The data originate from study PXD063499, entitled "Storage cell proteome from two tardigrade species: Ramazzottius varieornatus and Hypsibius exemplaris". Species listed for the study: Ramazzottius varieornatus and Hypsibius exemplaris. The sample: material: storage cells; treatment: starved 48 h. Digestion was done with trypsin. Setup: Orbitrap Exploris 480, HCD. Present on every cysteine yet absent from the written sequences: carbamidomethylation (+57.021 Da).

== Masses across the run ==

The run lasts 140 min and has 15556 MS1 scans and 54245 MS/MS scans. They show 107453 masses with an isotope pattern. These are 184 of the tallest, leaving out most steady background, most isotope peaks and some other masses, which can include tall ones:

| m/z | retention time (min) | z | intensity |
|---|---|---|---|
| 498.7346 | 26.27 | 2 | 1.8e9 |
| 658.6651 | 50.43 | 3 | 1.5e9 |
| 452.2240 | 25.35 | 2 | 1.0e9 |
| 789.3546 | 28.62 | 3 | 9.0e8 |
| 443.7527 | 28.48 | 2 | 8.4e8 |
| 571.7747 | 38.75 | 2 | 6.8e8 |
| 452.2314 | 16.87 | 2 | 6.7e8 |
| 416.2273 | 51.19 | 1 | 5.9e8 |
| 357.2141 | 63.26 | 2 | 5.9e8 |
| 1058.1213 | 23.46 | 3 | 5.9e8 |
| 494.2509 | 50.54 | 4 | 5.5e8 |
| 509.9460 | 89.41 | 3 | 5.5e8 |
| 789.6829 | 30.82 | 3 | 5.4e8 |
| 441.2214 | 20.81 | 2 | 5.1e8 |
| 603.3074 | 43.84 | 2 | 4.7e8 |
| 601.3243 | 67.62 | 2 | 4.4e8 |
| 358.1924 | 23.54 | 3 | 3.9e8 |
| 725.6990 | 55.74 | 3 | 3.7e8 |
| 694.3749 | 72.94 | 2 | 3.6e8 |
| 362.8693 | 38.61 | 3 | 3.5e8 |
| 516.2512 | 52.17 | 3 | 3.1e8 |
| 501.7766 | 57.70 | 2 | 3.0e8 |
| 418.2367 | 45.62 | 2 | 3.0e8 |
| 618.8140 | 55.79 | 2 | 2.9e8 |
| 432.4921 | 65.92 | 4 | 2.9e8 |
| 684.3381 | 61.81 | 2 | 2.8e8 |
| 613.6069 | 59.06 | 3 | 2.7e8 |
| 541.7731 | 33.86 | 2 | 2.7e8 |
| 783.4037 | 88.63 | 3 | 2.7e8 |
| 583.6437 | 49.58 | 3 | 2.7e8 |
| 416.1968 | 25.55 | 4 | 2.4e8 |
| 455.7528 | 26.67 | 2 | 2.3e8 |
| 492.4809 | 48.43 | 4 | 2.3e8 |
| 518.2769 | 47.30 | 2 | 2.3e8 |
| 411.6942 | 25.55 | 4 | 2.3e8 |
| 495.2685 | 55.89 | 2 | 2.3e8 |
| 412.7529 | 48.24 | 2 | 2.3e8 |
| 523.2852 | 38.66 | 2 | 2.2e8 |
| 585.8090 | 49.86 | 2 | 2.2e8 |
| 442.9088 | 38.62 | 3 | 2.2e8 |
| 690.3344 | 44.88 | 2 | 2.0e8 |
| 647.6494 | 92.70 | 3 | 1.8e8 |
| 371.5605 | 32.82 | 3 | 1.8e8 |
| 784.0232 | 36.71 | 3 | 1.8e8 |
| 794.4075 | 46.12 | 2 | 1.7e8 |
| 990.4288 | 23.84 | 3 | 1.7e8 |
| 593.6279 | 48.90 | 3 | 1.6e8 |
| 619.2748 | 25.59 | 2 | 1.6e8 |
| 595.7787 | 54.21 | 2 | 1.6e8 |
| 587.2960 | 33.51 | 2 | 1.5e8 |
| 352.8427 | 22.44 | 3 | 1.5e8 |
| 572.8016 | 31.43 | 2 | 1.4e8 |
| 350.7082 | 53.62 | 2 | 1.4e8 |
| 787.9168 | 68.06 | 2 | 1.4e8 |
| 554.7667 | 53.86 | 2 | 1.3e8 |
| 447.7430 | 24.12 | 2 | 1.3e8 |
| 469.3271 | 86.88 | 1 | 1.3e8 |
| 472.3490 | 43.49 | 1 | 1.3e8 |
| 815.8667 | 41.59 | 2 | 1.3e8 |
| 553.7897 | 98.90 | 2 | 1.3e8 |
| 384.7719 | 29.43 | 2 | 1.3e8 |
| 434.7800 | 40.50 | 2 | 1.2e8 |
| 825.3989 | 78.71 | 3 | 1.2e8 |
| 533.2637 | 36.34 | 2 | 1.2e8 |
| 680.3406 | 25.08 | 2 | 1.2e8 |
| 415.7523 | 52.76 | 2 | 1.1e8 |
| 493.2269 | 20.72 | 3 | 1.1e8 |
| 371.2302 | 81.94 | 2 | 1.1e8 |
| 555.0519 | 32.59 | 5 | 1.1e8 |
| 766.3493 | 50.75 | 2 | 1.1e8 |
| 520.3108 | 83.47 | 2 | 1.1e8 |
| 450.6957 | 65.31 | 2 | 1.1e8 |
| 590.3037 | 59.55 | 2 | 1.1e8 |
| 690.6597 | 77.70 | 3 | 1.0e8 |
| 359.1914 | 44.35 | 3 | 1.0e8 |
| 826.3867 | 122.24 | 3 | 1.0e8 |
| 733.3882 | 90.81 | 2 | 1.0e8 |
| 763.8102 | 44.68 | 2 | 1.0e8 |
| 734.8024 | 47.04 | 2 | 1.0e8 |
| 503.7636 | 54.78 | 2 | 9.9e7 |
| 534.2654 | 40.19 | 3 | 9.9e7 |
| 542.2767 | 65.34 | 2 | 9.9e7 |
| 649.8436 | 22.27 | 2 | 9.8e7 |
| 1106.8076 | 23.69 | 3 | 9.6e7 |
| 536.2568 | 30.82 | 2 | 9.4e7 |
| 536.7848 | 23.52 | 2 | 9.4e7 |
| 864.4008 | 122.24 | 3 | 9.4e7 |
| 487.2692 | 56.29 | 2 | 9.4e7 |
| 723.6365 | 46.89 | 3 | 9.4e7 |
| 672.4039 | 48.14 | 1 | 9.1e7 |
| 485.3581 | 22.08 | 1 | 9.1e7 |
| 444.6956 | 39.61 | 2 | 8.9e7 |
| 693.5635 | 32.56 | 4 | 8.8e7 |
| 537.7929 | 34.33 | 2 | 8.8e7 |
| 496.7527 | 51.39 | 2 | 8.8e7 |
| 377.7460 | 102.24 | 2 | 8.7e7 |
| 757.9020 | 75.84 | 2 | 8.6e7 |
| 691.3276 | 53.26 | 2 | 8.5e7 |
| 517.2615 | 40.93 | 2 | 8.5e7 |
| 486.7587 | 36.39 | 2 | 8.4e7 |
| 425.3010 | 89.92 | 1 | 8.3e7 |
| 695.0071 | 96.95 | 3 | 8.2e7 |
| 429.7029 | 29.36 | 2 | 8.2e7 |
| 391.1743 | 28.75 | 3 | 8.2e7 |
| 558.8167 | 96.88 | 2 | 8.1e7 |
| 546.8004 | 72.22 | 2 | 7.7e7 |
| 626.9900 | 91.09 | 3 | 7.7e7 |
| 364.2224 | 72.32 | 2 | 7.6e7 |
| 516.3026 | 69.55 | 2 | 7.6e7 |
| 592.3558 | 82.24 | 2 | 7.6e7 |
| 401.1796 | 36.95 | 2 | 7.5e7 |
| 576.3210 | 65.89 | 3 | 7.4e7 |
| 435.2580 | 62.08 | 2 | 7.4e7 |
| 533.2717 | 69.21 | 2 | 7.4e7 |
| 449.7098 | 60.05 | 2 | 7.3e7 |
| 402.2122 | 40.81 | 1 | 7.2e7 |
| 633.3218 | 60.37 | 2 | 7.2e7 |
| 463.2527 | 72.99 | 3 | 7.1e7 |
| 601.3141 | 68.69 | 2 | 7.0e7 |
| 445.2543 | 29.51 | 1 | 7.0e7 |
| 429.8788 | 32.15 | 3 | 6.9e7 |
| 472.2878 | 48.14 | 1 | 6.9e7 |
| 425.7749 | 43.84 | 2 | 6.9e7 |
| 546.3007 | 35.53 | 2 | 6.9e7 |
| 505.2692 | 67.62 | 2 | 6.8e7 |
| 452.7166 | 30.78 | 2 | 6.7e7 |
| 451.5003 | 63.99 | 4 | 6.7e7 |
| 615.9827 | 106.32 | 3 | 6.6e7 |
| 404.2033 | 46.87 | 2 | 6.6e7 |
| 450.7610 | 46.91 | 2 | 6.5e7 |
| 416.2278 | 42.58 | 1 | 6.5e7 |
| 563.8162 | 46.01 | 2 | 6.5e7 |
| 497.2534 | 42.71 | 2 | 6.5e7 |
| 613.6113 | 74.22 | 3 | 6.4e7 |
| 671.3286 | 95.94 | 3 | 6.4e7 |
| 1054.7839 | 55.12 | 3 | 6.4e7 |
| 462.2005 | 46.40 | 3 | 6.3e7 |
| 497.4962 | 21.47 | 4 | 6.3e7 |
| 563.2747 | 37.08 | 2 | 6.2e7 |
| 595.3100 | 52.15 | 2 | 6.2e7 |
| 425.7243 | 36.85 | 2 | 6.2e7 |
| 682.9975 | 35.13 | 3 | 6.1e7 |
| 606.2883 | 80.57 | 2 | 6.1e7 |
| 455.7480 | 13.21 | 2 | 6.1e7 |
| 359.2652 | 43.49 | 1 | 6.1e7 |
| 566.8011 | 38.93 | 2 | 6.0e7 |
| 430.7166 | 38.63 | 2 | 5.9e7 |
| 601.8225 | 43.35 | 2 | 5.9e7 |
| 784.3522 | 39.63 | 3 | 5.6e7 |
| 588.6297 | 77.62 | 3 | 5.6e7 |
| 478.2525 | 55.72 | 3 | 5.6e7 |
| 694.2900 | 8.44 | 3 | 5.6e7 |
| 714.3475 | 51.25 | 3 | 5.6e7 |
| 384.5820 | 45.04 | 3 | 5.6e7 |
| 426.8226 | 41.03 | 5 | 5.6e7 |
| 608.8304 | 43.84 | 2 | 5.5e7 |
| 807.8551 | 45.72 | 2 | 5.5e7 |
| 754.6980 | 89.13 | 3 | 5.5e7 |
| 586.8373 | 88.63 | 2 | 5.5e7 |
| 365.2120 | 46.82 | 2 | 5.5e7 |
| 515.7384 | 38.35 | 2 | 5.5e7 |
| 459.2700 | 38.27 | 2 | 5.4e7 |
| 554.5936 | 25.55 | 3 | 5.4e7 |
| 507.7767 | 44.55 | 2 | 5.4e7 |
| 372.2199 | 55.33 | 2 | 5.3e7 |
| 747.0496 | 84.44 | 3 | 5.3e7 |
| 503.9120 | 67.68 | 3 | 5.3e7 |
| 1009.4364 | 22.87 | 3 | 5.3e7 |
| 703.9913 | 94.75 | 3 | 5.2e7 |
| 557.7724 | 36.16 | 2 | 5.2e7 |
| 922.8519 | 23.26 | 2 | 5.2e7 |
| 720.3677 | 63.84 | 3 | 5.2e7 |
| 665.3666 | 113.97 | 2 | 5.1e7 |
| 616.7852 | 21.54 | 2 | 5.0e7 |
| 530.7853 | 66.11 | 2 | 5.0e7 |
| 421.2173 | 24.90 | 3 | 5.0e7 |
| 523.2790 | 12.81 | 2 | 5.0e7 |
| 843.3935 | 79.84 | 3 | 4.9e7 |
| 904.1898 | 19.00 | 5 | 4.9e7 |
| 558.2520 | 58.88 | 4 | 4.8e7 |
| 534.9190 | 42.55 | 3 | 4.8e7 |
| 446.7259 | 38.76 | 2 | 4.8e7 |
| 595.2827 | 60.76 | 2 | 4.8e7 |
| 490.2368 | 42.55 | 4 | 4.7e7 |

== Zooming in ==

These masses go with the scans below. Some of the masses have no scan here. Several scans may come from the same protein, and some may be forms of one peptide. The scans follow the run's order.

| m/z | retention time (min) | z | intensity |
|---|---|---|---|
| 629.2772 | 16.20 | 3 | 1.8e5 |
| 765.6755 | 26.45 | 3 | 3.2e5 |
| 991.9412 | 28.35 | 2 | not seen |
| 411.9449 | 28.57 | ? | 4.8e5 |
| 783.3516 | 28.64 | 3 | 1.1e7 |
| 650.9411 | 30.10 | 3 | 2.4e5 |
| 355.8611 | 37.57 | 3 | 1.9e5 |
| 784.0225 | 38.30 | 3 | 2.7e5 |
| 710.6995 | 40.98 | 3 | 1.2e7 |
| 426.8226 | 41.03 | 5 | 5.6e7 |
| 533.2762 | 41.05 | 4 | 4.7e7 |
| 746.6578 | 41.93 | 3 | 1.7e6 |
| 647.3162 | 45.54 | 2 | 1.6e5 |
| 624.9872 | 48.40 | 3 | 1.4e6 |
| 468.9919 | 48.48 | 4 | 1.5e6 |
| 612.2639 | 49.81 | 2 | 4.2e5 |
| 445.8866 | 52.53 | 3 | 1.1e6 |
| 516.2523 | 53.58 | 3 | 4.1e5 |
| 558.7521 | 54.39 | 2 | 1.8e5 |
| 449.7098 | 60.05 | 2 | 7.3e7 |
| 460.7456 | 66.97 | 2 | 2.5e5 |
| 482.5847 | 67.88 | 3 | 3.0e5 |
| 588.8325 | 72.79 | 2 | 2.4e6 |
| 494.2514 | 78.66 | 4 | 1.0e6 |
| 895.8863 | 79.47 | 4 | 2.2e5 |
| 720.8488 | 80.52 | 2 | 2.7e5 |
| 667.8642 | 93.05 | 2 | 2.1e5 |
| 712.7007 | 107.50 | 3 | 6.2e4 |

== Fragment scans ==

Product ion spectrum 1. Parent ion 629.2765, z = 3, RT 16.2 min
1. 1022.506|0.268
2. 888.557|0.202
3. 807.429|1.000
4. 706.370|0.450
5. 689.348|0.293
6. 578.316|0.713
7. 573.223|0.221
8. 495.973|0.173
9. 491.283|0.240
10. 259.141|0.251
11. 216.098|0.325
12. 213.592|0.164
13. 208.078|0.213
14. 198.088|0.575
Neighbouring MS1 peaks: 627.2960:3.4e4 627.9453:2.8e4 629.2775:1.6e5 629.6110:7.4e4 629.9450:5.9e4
Peak labels:
- 491.283: y5
- 578.316: y6
- 706.370: y7
- 807.429: y8
- 1022.506: y10
- 216.098: b3
- 573.223: b7
- 689.348: y7-NH3
- 198.088: b3-H2O
Sequence: ASGANGDGSM[Oxidation]SQTQSGSTVK (90%)
Source protein: Protease 1 (P15636, Achromobacter lyticus), a common contaminant

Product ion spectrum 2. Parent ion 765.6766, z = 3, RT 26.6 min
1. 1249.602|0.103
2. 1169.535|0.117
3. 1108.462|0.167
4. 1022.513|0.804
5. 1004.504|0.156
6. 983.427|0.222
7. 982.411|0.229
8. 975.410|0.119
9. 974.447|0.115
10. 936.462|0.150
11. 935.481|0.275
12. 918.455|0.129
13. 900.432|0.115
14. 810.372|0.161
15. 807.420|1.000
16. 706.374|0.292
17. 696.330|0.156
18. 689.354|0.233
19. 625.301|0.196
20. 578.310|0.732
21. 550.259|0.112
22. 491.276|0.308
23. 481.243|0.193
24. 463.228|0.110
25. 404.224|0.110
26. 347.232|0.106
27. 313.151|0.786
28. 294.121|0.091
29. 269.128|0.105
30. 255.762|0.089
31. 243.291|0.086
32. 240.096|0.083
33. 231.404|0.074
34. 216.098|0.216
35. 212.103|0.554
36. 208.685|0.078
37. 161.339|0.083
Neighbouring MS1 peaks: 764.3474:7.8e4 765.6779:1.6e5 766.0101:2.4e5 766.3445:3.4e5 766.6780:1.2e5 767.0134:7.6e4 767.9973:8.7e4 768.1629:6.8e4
Compared with scan 1, the neutral mass is about 409.20 Da heavier. Recurring here: that scan's y5, y6, y7, y8 and y10. Moved by the same mass: scan 1's b3 to 625.301 (b7 here), b7 to 982.411 (b11 here).
Peak labels:
- 347.232: y3
- 491.276: y5
- 578.310: y6
- 706.374: y7
- 807.420: y8
- 935.481: y9
- 1022.513: y10
- 1169.535: y11
- 212.103: b2
- 313.151: b3
- 481.243: b5
- 625.301: b7
- 696.330: b8
- 810.372: b9
- 982.411: b11
- 689.354: y7-NH3
- 918.455: y9-NH3
- 1004.504: y10-H2O
- 1249.602: y13-CH4SO
- 983.427: y21-NH3^2+
- 463.228: b5-H2O
- 550.259: b6-H2O
- 1108.462: b13-H2O
- 216.098: NT internal
Sequence: PNTPASGANGDGSM[Oxidation]SQTQSGSTVK (99%)
Source protein: Protease 1 (P15636, Achromobacter lyticus), a common contaminant

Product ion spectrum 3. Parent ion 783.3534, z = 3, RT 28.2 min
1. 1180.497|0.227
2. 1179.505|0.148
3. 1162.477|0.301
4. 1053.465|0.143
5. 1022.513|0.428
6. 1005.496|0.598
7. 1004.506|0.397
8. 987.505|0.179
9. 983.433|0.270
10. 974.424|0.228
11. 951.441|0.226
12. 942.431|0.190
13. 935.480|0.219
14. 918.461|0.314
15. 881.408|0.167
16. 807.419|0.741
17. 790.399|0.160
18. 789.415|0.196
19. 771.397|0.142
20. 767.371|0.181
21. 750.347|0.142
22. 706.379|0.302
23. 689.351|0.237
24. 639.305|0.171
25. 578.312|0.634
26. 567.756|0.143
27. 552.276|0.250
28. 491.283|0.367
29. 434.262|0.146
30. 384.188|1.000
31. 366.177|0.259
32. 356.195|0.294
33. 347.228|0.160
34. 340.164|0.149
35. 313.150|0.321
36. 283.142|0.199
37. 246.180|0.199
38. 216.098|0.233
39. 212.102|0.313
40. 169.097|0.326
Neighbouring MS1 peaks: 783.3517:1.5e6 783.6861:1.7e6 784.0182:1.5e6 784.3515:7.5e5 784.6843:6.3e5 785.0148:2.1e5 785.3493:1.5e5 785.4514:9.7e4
Peak labels:
- 246.180: y2
- 347.228: y3
- 434.262: y4
- 491.283: y5
- 578.312: y6
- 706.379: y7
- 807.419: y8
- 935.480: y9
- 1022.513: y10
- 169.097: b2
- 283.142: b3
- 384.188: b4
- 552.276: b6
- 639.305: b7
- 767.371: b9
- 881.408: b10
- 1053.465: b12
- 1179.505: b14
- 689.351: y7-NH3
- 789.415: y8-H2O
- 790.399: y8-NH3
- 918.461: y9-NH3
- 1004.506: y10-H2O
- 1005.496: y10-NH3
- 974.424: y21-NH3^2+
- 366.177: b4-H2O
- 750.347: b9-NH3
- 1162.477: b14-NH3
- 356.195: a4
- 212.102: PN internal
- 216.098: NT internal
- 313.150: PNT internal
Sequence: APNTPASGANGDGS[Dehydrated]M[Oxidation]SQTQSGSTVK (45%); or APNTPASGANGDGSM[Oxidation]S[Dehydrated]QTQSGSTVK (25%); or APNTPASGANGD[Dehydrated]GSM[Oxidation]SQTQSGSTVK (20%)
The doubt is over which residue is modified.
Source protein: Protease 1 (P15636, Achromobacter lyticus), a common contaminant

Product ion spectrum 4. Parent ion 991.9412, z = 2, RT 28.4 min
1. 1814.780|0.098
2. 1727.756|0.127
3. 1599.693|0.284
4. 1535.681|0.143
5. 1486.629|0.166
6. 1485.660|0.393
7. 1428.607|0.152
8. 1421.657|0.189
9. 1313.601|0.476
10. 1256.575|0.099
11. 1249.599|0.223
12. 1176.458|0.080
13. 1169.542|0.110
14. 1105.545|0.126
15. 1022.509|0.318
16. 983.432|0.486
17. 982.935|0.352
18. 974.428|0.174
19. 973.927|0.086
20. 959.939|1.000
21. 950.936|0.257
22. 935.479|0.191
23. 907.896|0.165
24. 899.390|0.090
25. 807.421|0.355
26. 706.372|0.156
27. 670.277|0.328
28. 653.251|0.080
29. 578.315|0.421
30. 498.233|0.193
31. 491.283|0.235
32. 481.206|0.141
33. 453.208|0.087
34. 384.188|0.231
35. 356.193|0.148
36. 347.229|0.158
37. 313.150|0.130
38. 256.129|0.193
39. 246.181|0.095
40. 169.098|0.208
Against scan 1, this peptide measures about 97.06 Da heavier. Shared peaks include scan 1's y5, y6, y7, y8 and y10. Shifted by that mass: that scan's b3 to 313.150 (b4 here), b7 to 670.277 (b8 here).
Peak labels:
- 246.181: y2
- 347.229: y3
- 491.283: y5
- 578.315: y6
- 706.372: y7
- 807.421: y8
- 935.479: y9
- 1022.509: y10
- 1169.542: y11
- 1256.575: y12
- 1313.601: y13
- 1485.660: y15
- 1599.693: y16
- 1727.756: y18
- 1814.780: y19
- 907.896: y19^2+
- 169.098: b2
- 256.129: b3
- 313.150: b4
- 384.188: b5
- 498.233: b6
- 670.277: b8
- 1176.458: b13
- 1105.545: y11-CH4SO
- 1249.599: y13-CH4SO
- 1421.657: y15-CH4SO
- 899.390: y19-NH3^2+
- 481.206: b6-NH3
- 653.251: b8-NH3
- 1428.607: b16-CH4SO
- 356.193: a5
- 959.939: precursor-CH4SO^2+
- 982.935: precursor-H2O^2+
- 983.432: precursor-NH3^2+
Sequence: PASGANGDGSM[Oxidation]SQTQSGSTVK (99%)
Source protein: Protease 1 (P15636, Achromobacter lyticus), a common contaminant

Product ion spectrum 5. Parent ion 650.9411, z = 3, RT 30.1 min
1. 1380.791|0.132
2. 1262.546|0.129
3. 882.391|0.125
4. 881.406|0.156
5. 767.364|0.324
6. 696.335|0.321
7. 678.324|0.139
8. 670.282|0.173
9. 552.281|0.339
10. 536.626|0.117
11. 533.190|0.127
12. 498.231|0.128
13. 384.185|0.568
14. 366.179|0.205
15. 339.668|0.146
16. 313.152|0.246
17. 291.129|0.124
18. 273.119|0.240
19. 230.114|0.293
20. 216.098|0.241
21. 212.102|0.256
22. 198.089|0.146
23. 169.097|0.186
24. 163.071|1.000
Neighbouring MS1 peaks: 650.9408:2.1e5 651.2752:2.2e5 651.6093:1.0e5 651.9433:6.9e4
Peak labels:
- 163.071: y2
- 291.129: y3
- 169.097: b2
- 384.185: b4
- 552.281: b6
- 696.335: b8
- 767.364: b9
- 881.406: b10
- 273.119: y3-H2O
- 366.179: b4-H2O
- 678.324: b8-H2O
- 198.089: NT-H2O internal
- 212.102: PN internal
- 216.098: NT internal
- 230.114: QT internal
- 313.152: PNT internal
- 498.231: PASGAN internal
Sequence: APNTPASGANGDGSM[Oxidation]SQTQSG (90%)
Source protein: Protease 1 (P15636, Achromobacter lyticus), a common contaminant

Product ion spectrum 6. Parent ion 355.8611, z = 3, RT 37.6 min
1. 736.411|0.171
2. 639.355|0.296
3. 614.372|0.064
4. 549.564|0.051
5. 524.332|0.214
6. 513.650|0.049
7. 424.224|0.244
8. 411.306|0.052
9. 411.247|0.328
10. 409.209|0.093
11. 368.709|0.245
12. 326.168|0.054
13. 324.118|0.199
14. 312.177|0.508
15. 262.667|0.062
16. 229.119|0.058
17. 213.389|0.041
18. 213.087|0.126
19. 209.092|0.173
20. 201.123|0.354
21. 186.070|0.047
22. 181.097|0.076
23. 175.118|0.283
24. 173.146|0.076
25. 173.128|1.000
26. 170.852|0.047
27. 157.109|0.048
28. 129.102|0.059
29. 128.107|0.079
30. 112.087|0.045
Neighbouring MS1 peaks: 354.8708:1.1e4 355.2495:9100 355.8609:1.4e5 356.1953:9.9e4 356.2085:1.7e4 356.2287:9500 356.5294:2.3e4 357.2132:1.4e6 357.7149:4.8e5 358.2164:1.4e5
Peak labels:
- 175.118: y1
- 312.177: y2
- 411.247: y3
- 524.332: y4
- 262.667: y4^2+
- 639.355: y5
- 736.411: y6
- 368.709: y6^2+
- 201.123: b2
- 157.109: y1-H2O
- 424.224: y7-H2O^2+
- 409.209: b4-H2O
- 173.128: a2
- 213.087: PD internal
- 229.119: VE internal
- 112.087: immonium R-NH3
Sequence: TVEPDLVHR (99%)
Source protein: Maestro heat-like repeat-containing protein family member 1 (RvY_08275-1, A0A1D1V592)

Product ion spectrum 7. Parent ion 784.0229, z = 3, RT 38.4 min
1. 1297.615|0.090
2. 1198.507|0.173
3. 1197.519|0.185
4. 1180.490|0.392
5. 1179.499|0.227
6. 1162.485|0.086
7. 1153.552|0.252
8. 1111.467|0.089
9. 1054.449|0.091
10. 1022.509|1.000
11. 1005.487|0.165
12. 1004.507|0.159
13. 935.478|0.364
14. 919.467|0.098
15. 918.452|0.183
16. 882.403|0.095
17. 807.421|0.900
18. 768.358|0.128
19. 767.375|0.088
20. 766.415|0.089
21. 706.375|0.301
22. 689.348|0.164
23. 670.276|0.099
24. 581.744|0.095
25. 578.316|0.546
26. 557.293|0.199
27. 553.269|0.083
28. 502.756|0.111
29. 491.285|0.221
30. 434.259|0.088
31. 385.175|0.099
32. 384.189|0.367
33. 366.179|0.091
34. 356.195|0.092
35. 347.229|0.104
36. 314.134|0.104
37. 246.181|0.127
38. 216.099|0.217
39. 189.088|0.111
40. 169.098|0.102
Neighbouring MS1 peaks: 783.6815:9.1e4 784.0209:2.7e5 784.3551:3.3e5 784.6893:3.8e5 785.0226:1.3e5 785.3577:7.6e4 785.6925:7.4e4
Compared with scan 2, this peptide measures about 55.04 Da heavier. Recurring here: that scan's y3, y5, y6, y7, y8, y9 and y10.
Peak labels:
- 246.181: y2
- 347.229: y3
- 434.259: y4
- 491.285: y5
- 578.316: y6
- 706.375: y7
- 807.421: y8
- 935.478: y9
- 1022.509: y10
- 1153.552: y11
- 1297.615: y13
- 169.098: b2
- 384.189: b4
- 767.375: b9
- 1197.519: b14
- 689.348: y7-NH3
- 918.452: y9-NH3
- 1004.507: y10-H2O
- 1005.487: y10-NH3
- 502.756: y10-H2O^2+
- 366.179: b4-H2O
- 1179.499: b14-H2O
- 1180.490: b14-NH3
- 356.195: a4
- 189.088: ST internal
- 216.099: NT internal
Sequence: APNTPASGANGDGSMSQTQSGSTVK (99%)
Source protein: Protease 1 (P15636, Achromobacter lyticus), a common contaminant

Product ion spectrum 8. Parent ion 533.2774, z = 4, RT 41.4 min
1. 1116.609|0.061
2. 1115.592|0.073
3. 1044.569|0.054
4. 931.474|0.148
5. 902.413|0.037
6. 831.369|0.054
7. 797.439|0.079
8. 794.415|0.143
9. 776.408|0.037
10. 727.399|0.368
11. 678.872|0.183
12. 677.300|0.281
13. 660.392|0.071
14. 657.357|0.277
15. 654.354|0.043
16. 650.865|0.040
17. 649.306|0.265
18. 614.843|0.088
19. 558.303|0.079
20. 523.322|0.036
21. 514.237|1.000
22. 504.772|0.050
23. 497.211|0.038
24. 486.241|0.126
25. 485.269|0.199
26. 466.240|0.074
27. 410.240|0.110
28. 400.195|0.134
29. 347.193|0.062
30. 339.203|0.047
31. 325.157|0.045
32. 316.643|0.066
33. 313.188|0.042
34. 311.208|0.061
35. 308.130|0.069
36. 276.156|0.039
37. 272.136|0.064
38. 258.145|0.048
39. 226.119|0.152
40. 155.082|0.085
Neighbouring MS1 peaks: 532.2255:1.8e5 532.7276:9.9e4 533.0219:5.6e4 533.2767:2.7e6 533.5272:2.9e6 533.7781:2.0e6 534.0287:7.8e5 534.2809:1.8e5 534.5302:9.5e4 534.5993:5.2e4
Peak labels:
- 276.156: y2
- 347.193: y3
- 657.357: y6
- 794.415: y7
- 931.474: y8
- 466.240: y8^2+
- 1115.592: y10
- 558.303: y10^2+
- 614.843: y11^2+
- 678.872: y13^2+
- 727.399: y14^2+
- 485.269: y14^3+
- 272.136: b2
- 400.195: b3
- 514.237: b4
- 677.300: b5
- 831.369: b7
- 902.413: b8
- 258.145: y2-H2O
- 776.408: y7-H2O
- 497.211: b4-NH3
- 486.241: a4
- 649.306: a5
- 155.082: PG internal
- 226.119: PGA internal
- 313.188: GAIA internal
- 339.203: PGAI internal
- 410.240: PGAIA internal
- 523.322: PGAIAI internal
Sequence: RDQNYPGAIAIHHPNVAEK (99%)
Source protein: Protease 1 (P15636, Achromobacter lyticus), a common contaminant

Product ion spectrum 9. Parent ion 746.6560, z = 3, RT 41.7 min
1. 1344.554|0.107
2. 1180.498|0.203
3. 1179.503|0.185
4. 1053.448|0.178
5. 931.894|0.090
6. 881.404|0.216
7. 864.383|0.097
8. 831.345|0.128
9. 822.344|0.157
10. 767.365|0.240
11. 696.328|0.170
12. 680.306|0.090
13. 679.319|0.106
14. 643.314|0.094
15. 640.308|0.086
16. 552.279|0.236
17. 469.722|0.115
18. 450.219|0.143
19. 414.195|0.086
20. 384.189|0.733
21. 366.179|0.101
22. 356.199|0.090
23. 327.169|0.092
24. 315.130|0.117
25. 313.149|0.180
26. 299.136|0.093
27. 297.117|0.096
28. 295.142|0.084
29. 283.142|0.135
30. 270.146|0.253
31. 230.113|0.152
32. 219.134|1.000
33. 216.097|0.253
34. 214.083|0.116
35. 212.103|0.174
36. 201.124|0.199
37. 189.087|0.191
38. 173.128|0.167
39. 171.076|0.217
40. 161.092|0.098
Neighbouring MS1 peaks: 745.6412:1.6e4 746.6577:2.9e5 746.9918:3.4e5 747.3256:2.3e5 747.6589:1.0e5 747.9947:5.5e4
Compared with scan 5, the neutral mass is about 287.14 Da heavier. Shared peaks include scan 5's b4, b6, b8, b9 and b10. Moved by the same mass: scan 5's y2 to 450.219 (y5 here).
Peak labels:
- 219.134: y2
- 450.219: y5
- 679.319: y7
- 283.142: b3
- 384.189: b4
- 552.279: b6
- 696.328: b8
- 767.365: b9
- 881.404: b10
- 1053.448: b12
- 1344.554: b15
- 201.124: y2-H2O
- 366.179: b4-H2O
- 864.383: b10-NH3
- 1179.503: b14-H2O
- 1180.498: b14-NH3
- 161.092: ST-CO internal
- 171.076: ST-H2O internal
- 189.087: ST internal
- 212.103: PN internal
- 216.097: NT internal
- 230.113: QT internal
- 270.146: TPA internal
- 295.142: PNT-H2O internal
- 313.149: PNT internal
Sequence: APNTPASGANGDGSM[Oxidation]SQTQSGSTV (90%)
Source protein: Protease 1 (P15636, Achromobacter lyticus), a common contaminant

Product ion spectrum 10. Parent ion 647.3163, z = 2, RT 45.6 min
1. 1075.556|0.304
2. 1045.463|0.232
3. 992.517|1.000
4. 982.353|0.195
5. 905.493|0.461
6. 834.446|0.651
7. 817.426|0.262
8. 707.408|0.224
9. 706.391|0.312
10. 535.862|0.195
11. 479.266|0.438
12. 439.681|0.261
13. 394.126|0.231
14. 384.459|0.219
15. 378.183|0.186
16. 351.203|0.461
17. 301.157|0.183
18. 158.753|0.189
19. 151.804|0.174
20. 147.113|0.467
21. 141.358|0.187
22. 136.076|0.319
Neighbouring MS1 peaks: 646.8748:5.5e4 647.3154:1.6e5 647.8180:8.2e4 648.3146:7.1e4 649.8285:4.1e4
Peak labels:
- 147.113: y1
- 351.203: y3
- 479.266: y4
- 706.391: y6
- 834.446: y7
- 905.493: y8
- 992.517: y9
- 817.426: y7-NH3
- 1075.556: y10-CH4SO
Sequence: GPM[Oxidation]SAQNLQGFK (99%)
Source protein: Uncharacterized protein (RvY_14839-1, A0A1D1VWD5)

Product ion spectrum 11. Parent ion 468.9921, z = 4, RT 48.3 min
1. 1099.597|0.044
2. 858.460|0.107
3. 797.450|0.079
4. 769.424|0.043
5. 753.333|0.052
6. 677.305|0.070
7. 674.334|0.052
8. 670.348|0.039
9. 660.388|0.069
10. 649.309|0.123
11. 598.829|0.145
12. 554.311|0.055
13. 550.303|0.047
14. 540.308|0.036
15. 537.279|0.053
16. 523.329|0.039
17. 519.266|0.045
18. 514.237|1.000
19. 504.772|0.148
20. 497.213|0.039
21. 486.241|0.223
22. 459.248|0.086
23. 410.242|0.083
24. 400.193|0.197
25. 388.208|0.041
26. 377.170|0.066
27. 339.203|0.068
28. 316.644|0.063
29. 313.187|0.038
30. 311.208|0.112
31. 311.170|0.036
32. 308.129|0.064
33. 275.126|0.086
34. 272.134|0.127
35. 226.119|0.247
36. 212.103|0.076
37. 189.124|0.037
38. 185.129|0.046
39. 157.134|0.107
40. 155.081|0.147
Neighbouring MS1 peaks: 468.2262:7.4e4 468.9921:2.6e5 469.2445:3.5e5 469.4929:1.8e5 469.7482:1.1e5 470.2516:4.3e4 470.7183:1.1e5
Against scan 8, this peptide measures about 257.14 Da lighter. Shared peaks include scan 8's b2, b3, b4 and b5. Moved by the same mass, divided by the ion's charge: scan 8's y7 to 537.279 (y5 here), y8 to 674.334 (y6 here), y10 to 858.460 (y8 here), y13^2+ to 550.303 (y11^2+ here), y14^2+ to 598.829 (y12^2+ here).
Peak labels:
- 189.124: y2
- 537.279: y5
- 674.334: y6
- 858.460: y8
- 1099.597: y11
- 550.303: y11^2+
- 598.829: y12^2+
- 272.134: b2
- 400.193: b3
- 514.237: b4
- 677.305: b5
- 497.213: b4-NH3
- 486.241: a4
- 155.081: PG internal
- 157.134: AI-CO internal
- 185.129: AI internal
- 212.103: PN internal
- 226.119: PGA internal
- 275.126: HH internal
- 311.170: PNV internal
- 313.187: GAIA internal
- 339.203: PGAI internal
- 388.208: IHH internal
- 459.248: AIHH internal
Sequence: RDQNYPGAIAIHHPNVA (99%)
Source protein: Protease 1 (P15636, Achromobacter lyticus), a common contaminant

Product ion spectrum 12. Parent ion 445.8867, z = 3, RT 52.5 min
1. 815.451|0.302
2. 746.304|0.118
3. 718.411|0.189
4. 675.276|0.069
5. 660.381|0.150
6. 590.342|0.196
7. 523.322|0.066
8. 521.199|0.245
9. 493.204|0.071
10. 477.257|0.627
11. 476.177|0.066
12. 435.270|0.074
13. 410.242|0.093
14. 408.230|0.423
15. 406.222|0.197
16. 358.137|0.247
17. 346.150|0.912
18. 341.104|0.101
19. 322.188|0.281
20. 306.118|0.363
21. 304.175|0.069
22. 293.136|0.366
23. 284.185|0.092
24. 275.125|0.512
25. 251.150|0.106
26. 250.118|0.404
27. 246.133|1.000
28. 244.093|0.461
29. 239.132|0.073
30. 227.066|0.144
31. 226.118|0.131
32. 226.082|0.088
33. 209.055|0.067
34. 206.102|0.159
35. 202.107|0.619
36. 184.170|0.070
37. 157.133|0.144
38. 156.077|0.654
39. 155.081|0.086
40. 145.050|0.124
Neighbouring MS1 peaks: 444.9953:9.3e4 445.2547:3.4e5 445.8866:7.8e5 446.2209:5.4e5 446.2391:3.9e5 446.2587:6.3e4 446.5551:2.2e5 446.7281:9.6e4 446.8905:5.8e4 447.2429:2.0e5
Peak labels:
- 156.077: y1
- 293.136: y2
- 406.222: y3
- 477.257: y4
- 239.132: y4^2+
- 590.342: y5
- 815.451: y8
- 408.230: y8^2+
- 244.093: b2
- 358.137: b3
- 521.199: b4
- 675.276: b6
- 746.304: b7
- 275.125: y2-H2O
- 226.082: b2-H2O
- 227.066: b2-NH3
- 493.204: a4
- 155.081: PG internal
- 226.118: PGA internal
- 251.150: IH internal
- 322.188: AIH internal
- 410.242: PGAIA internal
- 435.270: IAIH internal
- 523.322: PGAIAI internal
Sequence: DQNYPGAIAIHH (99%)
Source protein: Protease 1 (P15636, Achromobacter lyticus), a common contaminant

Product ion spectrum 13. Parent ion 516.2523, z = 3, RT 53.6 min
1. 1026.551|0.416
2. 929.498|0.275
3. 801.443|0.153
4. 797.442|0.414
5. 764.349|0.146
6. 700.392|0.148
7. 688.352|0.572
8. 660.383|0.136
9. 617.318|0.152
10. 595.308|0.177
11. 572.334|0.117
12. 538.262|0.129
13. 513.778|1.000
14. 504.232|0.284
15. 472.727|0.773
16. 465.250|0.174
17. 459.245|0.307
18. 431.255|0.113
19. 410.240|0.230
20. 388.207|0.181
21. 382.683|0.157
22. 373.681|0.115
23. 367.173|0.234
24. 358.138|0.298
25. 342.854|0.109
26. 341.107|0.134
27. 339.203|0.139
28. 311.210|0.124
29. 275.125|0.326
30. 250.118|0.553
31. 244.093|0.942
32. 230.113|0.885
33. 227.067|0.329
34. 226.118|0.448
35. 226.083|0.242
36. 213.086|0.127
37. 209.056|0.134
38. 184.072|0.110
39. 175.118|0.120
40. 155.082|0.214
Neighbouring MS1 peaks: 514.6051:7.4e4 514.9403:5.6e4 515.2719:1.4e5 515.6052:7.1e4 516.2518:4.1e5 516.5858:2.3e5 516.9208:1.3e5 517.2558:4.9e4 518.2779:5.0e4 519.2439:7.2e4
Compared with scan 12, this peptide measures about 211.10 Da heavier. Shared peaks include that scan's b2 and b3. Shifted by that mass: scan 12's y1 to 367.173 (y3 here), y2 to 504.232 (y4 here), y3 to 617.318 (y5 here), y4 to 688.352 (y6 here), y5 to 801.443 (y7 here).
Peak labels:
- 230.113: y2
- 367.173: y3
- 504.232: y4
- 617.318: y5
- 688.352: y6
- 801.443: y7
- 929.498: y9
- 465.250: y9^2+
- 1026.551: y10
- 513.778: y10^2+
- 595.308: y11^2+
- 244.093: b2
- 358.138: b3
- 213.086: y2-NH3
- 226.083: b2-H2O
- 227.067: b2-NH3
- 341.107: b3-NH3
- 155.082: PG internal
- 226.118: PGA internal
- 275.125: HH internal
- 339.203: PGAI internal
- 388.207: IHH internal
- 410.240: PGAIA internal
- 459.245: AIHH internal
Sequence: DQNYPGAIAIHHPN (99%)
Source protein: Protease 1 (P15636, Achromobacter lyticus), a common contaminant

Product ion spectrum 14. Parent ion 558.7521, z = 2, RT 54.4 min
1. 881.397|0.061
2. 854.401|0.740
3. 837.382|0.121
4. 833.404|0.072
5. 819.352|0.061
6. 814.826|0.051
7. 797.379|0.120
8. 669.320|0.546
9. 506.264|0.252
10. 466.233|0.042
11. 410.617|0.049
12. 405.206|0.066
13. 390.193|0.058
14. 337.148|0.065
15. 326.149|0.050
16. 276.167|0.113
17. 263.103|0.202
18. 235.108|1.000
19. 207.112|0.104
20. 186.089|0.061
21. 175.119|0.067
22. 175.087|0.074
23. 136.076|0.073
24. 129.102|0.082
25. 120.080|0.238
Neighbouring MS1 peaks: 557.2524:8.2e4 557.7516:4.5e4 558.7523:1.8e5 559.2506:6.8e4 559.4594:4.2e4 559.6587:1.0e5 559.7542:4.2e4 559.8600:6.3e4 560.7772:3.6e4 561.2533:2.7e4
Peak labels:
- 175.119: y1
- 276.167: y2
- 405.206: y3
- 669.320: y5
- 797.379: y6
- 854.401: y7
- 263.103: b2
- 837.382: y7-NH3
- 235.108: a2
- 186.089: GQ internal
- 120.080: immonium F
- 136.076: immonium Y
Sequence: DFGQYTETR (99%)
Source protein: Uncharacterized protein (RvY_04733-1, A0A1D1USM3)

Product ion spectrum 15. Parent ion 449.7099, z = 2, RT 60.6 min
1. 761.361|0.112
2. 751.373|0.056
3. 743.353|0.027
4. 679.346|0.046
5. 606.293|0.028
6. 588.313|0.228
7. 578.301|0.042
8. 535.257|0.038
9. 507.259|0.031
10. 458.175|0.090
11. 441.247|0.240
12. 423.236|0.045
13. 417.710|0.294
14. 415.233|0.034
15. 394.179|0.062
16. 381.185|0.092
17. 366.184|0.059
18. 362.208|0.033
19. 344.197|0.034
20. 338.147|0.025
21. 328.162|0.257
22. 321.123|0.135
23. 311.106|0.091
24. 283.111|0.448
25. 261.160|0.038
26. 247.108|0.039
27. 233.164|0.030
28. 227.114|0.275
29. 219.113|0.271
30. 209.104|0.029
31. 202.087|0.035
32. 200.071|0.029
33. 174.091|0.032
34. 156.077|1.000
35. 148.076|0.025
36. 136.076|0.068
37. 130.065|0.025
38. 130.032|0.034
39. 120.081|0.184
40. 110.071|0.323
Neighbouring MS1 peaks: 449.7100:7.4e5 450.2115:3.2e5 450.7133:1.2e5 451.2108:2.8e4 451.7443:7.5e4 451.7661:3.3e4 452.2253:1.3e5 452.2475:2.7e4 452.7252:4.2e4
Peak labels:
- 156.077: y1
- 227.114: y2
- 328.162: y3
- 441.247: y4
- 588.313: y5
- 751.373: y6
- 311.106: b2
- 458.175: b3
- 209.104: y2-H2O
- 423.236: y4-H2O
- 247.108: b2-CH4SO
- 394.179: b3-CH4SO
- 507.259: b4-CH4SO
- 679.346: b6-CH4SO
- 283.111: a2
- 417.710: precursor-CH4SO^2+
- 233.164: FL-CO internal
- 261.160: FL internal
- 344.197: FLT-H2O internal
- 362.208: FLT internal
- 110.071: immonium H
- 120.081: immonium F
- 136.076: immonium Y
Sequence: M[Oxidation]YFLTAH (99%)
Source protein: Protease 1 (P15636, Achromobacter lyticus), a common contaminant

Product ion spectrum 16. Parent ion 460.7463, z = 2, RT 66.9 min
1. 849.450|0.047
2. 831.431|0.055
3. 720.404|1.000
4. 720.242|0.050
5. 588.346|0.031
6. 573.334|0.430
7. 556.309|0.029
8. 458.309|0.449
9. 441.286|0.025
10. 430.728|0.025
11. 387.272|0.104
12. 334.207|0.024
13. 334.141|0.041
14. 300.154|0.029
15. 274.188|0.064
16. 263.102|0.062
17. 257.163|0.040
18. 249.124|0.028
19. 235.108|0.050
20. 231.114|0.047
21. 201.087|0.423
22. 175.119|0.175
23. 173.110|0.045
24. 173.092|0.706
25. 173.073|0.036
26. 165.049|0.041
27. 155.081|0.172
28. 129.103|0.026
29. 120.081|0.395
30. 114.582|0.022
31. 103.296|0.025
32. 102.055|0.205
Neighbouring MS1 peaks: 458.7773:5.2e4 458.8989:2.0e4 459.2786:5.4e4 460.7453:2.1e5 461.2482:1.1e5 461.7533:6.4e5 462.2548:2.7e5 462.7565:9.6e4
Peak labels:
- 175.119: y1
- 274.188: y2
- 387.272: y3
- 458.309: y4
- 573.334: y5
- 720.404: y6
- 849.450: y7
- 201.087: b2
- 257.163: y2-NH3
- 441.286: y4-NH3
- 556.309: y5-NH3
- 831.431: y7-H2O
- 173.092: a2
- 235.108: FD-CO internal
- 263.102: FD internal
- 300.154: DAL internal
- 334.141: FDA internal
- 102.055: immonium E
- 120.081: immonium F
Sequence: AEFDALVR (99%)
Source protein: Uncharacterized protein (RvY_14839-1, A0A1D1VWD5)

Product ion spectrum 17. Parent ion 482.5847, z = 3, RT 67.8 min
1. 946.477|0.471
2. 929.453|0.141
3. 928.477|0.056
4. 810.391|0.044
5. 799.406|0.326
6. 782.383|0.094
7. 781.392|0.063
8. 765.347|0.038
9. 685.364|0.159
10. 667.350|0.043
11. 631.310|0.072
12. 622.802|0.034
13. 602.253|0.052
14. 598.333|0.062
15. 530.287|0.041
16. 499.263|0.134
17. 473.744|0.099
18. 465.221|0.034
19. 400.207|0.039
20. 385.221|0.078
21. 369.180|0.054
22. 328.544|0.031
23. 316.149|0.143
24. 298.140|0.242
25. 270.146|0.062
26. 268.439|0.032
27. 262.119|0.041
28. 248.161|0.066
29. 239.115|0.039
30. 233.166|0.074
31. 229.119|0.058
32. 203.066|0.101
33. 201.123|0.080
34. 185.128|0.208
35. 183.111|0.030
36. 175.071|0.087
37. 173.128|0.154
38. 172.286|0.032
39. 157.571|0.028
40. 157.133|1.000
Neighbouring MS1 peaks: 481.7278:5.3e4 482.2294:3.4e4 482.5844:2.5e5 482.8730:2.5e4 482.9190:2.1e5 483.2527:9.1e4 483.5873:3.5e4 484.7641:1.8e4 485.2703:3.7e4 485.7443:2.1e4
Peak labels:
- 248.161: y2
- 385.221: y3
- 499.263: y4
- 598.333: y5
- 685.364: y6
- 799.406: y7
- 400.207: y7^2+
- 946.477: y8
- 473.744: y8^2+
- 530.287: y9^2+
- 631.310: y11^2+
- 185.128: b2
- 667.350: y6-H2O
- 781.392: y7-H2O
- 782.383: y7-NH3
- 929.453: y8-NH3
- 622.802: y11-NH3^2+
- 369.180: b4-H2O
- 157.133: a2
- 173.128: SI-CO internal
- 175.071: DS-CO internal
- 183.111: SI-H2O internal
- 201.123: SI internal
- 203.066: DS internal
- 229.119: LD internal
- 239.115: HT internal
- 262.119: FN internal
- 298.140: LDS-H2O internal
- 316.149: LDS internal
Sequence: ALDSIFNSVNHTK (99%)
Source protein: Maestro heat-like repeat-containing protein family member 1 (RvY_08275-1, A0A1D1V592)

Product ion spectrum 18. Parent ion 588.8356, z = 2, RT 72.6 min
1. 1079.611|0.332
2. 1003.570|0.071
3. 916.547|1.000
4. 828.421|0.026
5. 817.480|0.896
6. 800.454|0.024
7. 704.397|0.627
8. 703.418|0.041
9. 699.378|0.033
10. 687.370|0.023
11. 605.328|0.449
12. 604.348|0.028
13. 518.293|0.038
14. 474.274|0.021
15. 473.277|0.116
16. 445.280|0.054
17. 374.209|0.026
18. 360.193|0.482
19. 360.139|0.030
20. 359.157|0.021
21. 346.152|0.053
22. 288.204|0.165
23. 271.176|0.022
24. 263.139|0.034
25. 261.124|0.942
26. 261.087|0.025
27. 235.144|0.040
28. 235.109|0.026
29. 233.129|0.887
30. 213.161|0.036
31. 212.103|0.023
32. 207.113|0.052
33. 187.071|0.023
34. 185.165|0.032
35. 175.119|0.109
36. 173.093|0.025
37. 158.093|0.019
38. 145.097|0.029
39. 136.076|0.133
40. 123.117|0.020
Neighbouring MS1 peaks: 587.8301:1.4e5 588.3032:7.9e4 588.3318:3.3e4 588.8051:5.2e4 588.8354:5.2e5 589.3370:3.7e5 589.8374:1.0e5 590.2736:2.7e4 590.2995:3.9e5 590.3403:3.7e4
Peak labels:
- 175.119: y1
- 288.204: y2
- 518.293: y4
- 605.328: y5
- 704.397: y6
- 817.480: y7
- 916.547: y8
- 1079.611: y9
- 261.124: b2
- 360.193: b3
- 473.277: b4
- 158.093: y1-NH3
- 271.176: y2-NH3
- 687.370: y6-NH3
- 800.454: y7-NH3
- 233.129: a2
- 445.280: a4
- 185.165: VL-CO internal
- 213.161: VL internal
- 235.144: YV-CO internal
- 263.139: YV internal
- 136.076: immonium Y
Sequence: PYVLVSTEIR (99%)
Source protein: GTP cyclohydrolase 1 feedback regulatory protein (RvY_13931-1, A0A1D1VPK8)

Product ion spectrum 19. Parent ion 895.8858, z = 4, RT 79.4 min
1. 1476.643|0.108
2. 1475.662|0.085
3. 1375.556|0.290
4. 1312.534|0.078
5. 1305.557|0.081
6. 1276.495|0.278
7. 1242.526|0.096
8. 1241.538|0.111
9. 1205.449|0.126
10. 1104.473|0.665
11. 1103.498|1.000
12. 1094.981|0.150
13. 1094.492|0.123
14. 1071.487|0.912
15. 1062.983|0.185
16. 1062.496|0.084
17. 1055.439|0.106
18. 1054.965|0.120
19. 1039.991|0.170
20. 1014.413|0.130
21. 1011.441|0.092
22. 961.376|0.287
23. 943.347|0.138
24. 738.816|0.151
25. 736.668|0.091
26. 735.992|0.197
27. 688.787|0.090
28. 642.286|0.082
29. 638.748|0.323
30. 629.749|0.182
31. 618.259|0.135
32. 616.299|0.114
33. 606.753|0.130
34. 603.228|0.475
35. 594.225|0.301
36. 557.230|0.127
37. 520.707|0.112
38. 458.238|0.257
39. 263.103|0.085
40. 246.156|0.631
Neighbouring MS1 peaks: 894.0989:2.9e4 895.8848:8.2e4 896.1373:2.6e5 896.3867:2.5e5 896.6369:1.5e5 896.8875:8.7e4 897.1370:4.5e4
Peak labels:
- 246.156: y2
- 458.238: y4
- 616.299: y6
- 1475.662: y15
- 1011.441: y20^2+
- 1054.965: y21^2+
- 1103.498: y22^2+
- 735.992: y22^3+
- 263.103: b2
- 961.376: b10
- 1205.449: b12
- 603.228: b12^2+
- 1276.495: b13
- 638.748: b13^2+
- 1375.556: b14
- 1094.492: y22-H2O^2+
- 1094.981: y22-NH3^2+
- 943.347: b10-H2O
- 520.707: b11-H2O^2+
- 594.225: b12-H2O^2+
- 629.749: b13-H2O^2+
Sequence: DFTDSGHGSGPM[Oxidation]AVPSGFNDLGLGSMM[Dioxidation]GGHGTPDAR (20%); or DFTDSGHGSGPM[Oxidation]AVPSGFNDLGLGSM[Dioxidation]MGGHGTPDAR (15%)
The doubt is over which residue is modified.
Source protein: Uncharacterized protein (RvY_14839-1, A0A1D1VWD5), if the peptide is right

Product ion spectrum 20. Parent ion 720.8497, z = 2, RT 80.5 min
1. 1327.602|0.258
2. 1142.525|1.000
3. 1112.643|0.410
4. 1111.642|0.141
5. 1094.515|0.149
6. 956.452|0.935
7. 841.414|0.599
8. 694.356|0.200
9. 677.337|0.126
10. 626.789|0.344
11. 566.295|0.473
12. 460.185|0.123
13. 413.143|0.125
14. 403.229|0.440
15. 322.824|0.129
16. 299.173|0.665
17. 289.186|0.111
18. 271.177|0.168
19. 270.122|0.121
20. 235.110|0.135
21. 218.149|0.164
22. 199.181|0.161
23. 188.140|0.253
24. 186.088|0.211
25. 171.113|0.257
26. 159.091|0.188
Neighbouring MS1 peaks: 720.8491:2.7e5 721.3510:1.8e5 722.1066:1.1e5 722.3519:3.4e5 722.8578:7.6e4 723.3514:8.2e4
Peak labels:
- 218.149: y2
- 289.186: y3
- 403.229: y4
- 566.295: y5
- 694.356: y6
- 841.414: y7
- 956.452: y8
- 1142.525: y9
- 1327.602: y11
- 171.113: b2
- 299.173: b3
- 677.337: y6-NH3
- 626.789: y10-H2O^2+
- 271.177: a3
- 186.088: GQ internal
- 159.091: immonium W
Sequence: IGQWDFQYNAAK (99%)
Source protein: Uncharacterized protein (RvY_04733-1, A0A1D1USM3)

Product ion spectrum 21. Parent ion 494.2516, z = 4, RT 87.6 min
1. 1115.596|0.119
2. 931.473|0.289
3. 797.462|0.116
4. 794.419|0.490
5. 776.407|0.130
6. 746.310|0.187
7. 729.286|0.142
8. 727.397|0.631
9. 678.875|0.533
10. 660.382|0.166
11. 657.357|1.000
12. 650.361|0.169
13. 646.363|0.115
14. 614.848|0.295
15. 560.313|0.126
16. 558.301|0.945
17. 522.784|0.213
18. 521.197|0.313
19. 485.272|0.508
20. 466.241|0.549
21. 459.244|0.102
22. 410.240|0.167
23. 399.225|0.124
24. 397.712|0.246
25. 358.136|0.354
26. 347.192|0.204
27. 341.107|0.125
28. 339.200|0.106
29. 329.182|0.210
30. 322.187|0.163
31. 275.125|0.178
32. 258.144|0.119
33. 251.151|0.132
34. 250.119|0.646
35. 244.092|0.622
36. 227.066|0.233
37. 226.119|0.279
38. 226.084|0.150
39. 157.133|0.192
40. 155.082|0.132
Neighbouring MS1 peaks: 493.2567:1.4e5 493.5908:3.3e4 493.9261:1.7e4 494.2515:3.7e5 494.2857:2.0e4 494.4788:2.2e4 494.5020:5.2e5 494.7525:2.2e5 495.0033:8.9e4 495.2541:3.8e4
Compared with scan 8, this peptide measures about 156.10 Da lighter. Recurring here: that scan's y8, y8^2+, y10, y10^2+, y11^2+, y13^2+, y14^2+ and y14^3+. Moved by the same mass: that scan's b3 to 244.092 (b2 here), b4 to 358.136 (b3 here), b5 to 521.197 (b4 here), b8 to 746.310 (b7 here).
Peak labels:
- 347.192: y3
- 657.357: y6
- 329.182: y6^2+
- 794.419: y7
- 397.712: y7^2+
- 931.473: y8
- 466.241: y8^2+
- 522.784: y9^2+
- 1115.596: y10
- 558.301: y10^2+
- 614.848: y11^2+
- 650.361: y12^2+
- 678.875: y13^2+
- 727.397: y14^2+
- 485.272: y14^3+
- 244.092: b2
- 358.136: b3
- 521.197: b4
- 746.310: b7
- 258.144: y2-H2O
- 776.407: y7-H2O
- 226.084: b2-H2O
- 227.066: b2-NH3
- 341.107: b3-NH3
- 729.286: b7-NH3
- 155.082: PG internal
- 226.119: PGA internal
- 251.151: IH internal
- 275.125: HH internal
- 322.187: AIH internal
- 339.200: PGAI internal
- 410.240: PGAIA internal
- 459.244: AIHH internal
Sequence: DQNYPGAIAIHHPNVAEK (99%)
Source protein: Protease 1 (P15636, Achromobacter lyticus), a common contaminant

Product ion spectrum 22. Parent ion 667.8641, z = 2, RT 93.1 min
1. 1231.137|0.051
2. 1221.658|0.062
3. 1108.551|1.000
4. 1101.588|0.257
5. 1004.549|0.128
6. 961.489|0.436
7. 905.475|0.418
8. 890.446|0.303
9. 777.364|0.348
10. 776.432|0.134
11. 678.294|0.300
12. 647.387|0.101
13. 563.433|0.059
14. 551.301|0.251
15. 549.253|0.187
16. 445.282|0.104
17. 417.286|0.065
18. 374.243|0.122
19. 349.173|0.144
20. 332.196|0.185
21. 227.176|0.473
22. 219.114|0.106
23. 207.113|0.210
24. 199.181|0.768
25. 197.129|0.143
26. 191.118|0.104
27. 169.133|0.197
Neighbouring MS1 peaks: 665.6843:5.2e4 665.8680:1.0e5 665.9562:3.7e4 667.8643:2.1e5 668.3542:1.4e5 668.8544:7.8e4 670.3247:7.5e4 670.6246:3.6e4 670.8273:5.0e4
Peak labels:
- 349.173: y3
- 549.253: y5
- 678.294: y6
- 777.364: y7
- 890.446: y8
- 961.489: y9
- 1108.551: y10
- 227.176: b2
- 374.243: b3
- 445.282: b4
- 199.181: a2
- 417.286: a4
- 191.118: FA-CO internal
- 219.114: FA internal
- 332.196: IFA internal
Sequence: IIFALVEAESDK (99%)
Source protein: Maestro heat-like repeat-containing protein family member 1 (RvY_08275-1, A0A1D1V592)

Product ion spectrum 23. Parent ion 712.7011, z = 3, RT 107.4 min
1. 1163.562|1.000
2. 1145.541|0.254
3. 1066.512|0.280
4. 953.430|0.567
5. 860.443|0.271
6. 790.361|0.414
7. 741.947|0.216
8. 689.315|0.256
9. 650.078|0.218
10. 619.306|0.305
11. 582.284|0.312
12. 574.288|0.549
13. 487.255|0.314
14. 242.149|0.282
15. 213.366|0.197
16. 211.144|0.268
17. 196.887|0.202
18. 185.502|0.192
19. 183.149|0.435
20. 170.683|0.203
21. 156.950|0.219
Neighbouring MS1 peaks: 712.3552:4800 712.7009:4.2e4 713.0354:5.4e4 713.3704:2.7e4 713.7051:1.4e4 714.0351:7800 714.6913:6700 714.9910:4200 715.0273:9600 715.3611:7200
Peak labels:
- 487.255: y4
- 574.288: y5
- 689.315: y6
- 790.361: y7
- 953.430: y8
- 1066.512: y9
- 1163.562: y10
- 582.284: y10^2+
- 619.306: b6
- 860.443: b8
- 1145.541: y10-H2O
- 183.149: IP-CO internal
- 211.144: IP internal
- 242.149: LQ internal
Sequence: IAESFALQIPLYTDSPNEK (99%)
Source protein: Maestro heat-like repeat-containing protein family member 1 (RvY_08275-1, A0A1D1V592)

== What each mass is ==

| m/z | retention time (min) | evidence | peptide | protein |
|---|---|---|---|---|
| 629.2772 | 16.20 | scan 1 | ASGANGDGSM[Oxidation]SQTQSGSTVK | Protease 1 (P15636) of Achromobacter lyticus, a contaminant |
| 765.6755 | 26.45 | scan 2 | PNTPASGANGDGSM[Oxidation]SQTQSGSTVK | Protease 1 (P15636) of Achromobacter lyticus, a contaminant |
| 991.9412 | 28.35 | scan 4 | PASGANGDGSM[Oxidation]SQTQSGSTVK | Protease 1 (P15636) of Achromobacter lyticus, a contaminant |
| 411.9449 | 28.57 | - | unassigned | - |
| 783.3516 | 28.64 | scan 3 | APNTPASGANGDGS[Dehydrated]M[Oxidation]SQTQSGSTVK (site uncertain) | Protease 1 (P15636) of Achromobacter lyticus, a contaminant |
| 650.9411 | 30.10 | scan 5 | APNTPASGANGDGSM[Oxidation]SQTQSG | Protease 1 (P15636) of Achromobacter lyticus, a contaminant |
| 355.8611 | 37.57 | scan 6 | TVEPDLVHR | Maestro heat-like repeat-containing protein family member 1 (A0A1D1V592) |
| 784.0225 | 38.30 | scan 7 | APNTPASGANGDGSMSQTQSGSTVK | Protease 1 (P15636) of Achromobacter lyticus, a contaminant |
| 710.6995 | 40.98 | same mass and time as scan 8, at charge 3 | RDQNYPGAIAIHHPNVAEK | Protease 1 (P15636) of Achromobacter lyticus, a contaminant |
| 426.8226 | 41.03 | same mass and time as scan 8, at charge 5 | RDQNYPGAIAIHHPNVAEK | Protease 1 (P15636) of Achromobacter lyticus, a contaminant |
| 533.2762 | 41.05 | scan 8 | RDQNYPGAIAIHHPNVAEK | Protease 1 (P15636) of Achromobacter lyticus, a contaminant |
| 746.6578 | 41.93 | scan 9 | APNTPASGANGDGSM[Oxidation]SQTQSGSTV | Protease 1 (P15636) of Achromobacter lyticus, a contaminant |
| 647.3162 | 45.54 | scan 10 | GPM[Oxidation]SAQNLQGFK | Uncharacterized protein (A0A1D1VWD5) |
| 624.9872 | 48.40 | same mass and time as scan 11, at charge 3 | RDQNYPGAIAIHHPNVA | Protease 1 (P15636) of Achromobacter lyticus, a contaminant |
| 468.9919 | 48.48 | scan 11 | RDQNYPGAIAIHHPNVA | Protease 1 (P15636) of Achromobacter lyticus, a contaminant |
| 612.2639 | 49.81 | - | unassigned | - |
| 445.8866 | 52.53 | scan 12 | DQNYPGAIAIHH | Protease 1 (P15636) of Achromobacter lyticus, a contaminant |
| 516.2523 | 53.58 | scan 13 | DQNYPGAIAIHHPN | Protease 1 (P15636) of Achromobacter lyticus, a contaminant |
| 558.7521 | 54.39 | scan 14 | DFGQYTETR | Uncharacterized protein (A0A1D1USM3) |
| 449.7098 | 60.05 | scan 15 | M[Oxidation]YFLTAH | Protease 1 (P15636) of Achromobacter lyticus, a contaminant |
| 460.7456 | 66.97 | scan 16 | AEFDALVR | Uncharacterized protein (A0A1D1VWD5) |
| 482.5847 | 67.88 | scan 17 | ALDSIFNSVNHTK | Maestro heat-like repeat-containing protein family member 1 (A0A1D1V592) |
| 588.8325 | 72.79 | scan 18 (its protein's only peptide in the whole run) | PYVLVSTEIR | GTP cyclohydrolase 1 feedback regulatory protein (A0A1D1VPK8) (rests on one peptide) |
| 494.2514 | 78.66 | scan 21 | DQNYPGAIAIHHPNVAEK | Protease 1 (P15636) of Achromobacter lyticus, a contaminant |
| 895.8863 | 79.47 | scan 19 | DFTDSGHGSGPM[Oxidation]AVPSGFNDLGLGSMM[Dioxidation]GGHGTPDAR (only a guess) | Uncharacterized protein (A0A1D1VWD5), if the peptide is right |
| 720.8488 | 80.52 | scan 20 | IGQWDFQYNAAK | Uncharacterized protein (A0A1D1USM3) |
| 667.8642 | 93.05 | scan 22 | IIFALVEAESDK | Maestro heat-like repeat-containing protein family member 1 (A0A1D1V592) |
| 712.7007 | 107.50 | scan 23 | IAESFALQIPLYTDSPNEK | Maestro heat-like repeat-containing protein family member 1 (A0A1D1V592) |

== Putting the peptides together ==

- Scans 1, 2, 3, 4, 5, 7, 8, 9, 11, 12, 13, 15 and 21: 12 peptides of Protease 1 (P15636, Achromobacter lyticus), a common contaminant. These scans cover residues 255-261, 287-311 and 342-360 of its 653 residues.
- Scans 6, 17, 22 and 23: 4 peptides of Maestro heat-like repeat-containing protein family member 1 (RvY_08275-1, A0A1D1V592). These scans cover residues 16-27, 639-666 and 689-701 of its 1412 residues.
- Scans 10 and 16: 2 peptides of Uncharacterized protein (RvY_14839-1, A0A1D1VWD5). These scans cover residues 69-80 and 127-134 of its 169 residues. Scan 19 may belong here too.
- Scans 14 and 20: 2 peptides of Uncharacterized protein (RvY_04733-1, A0A1D1USM3). These scans cover residues 89-109 of its 124 residues.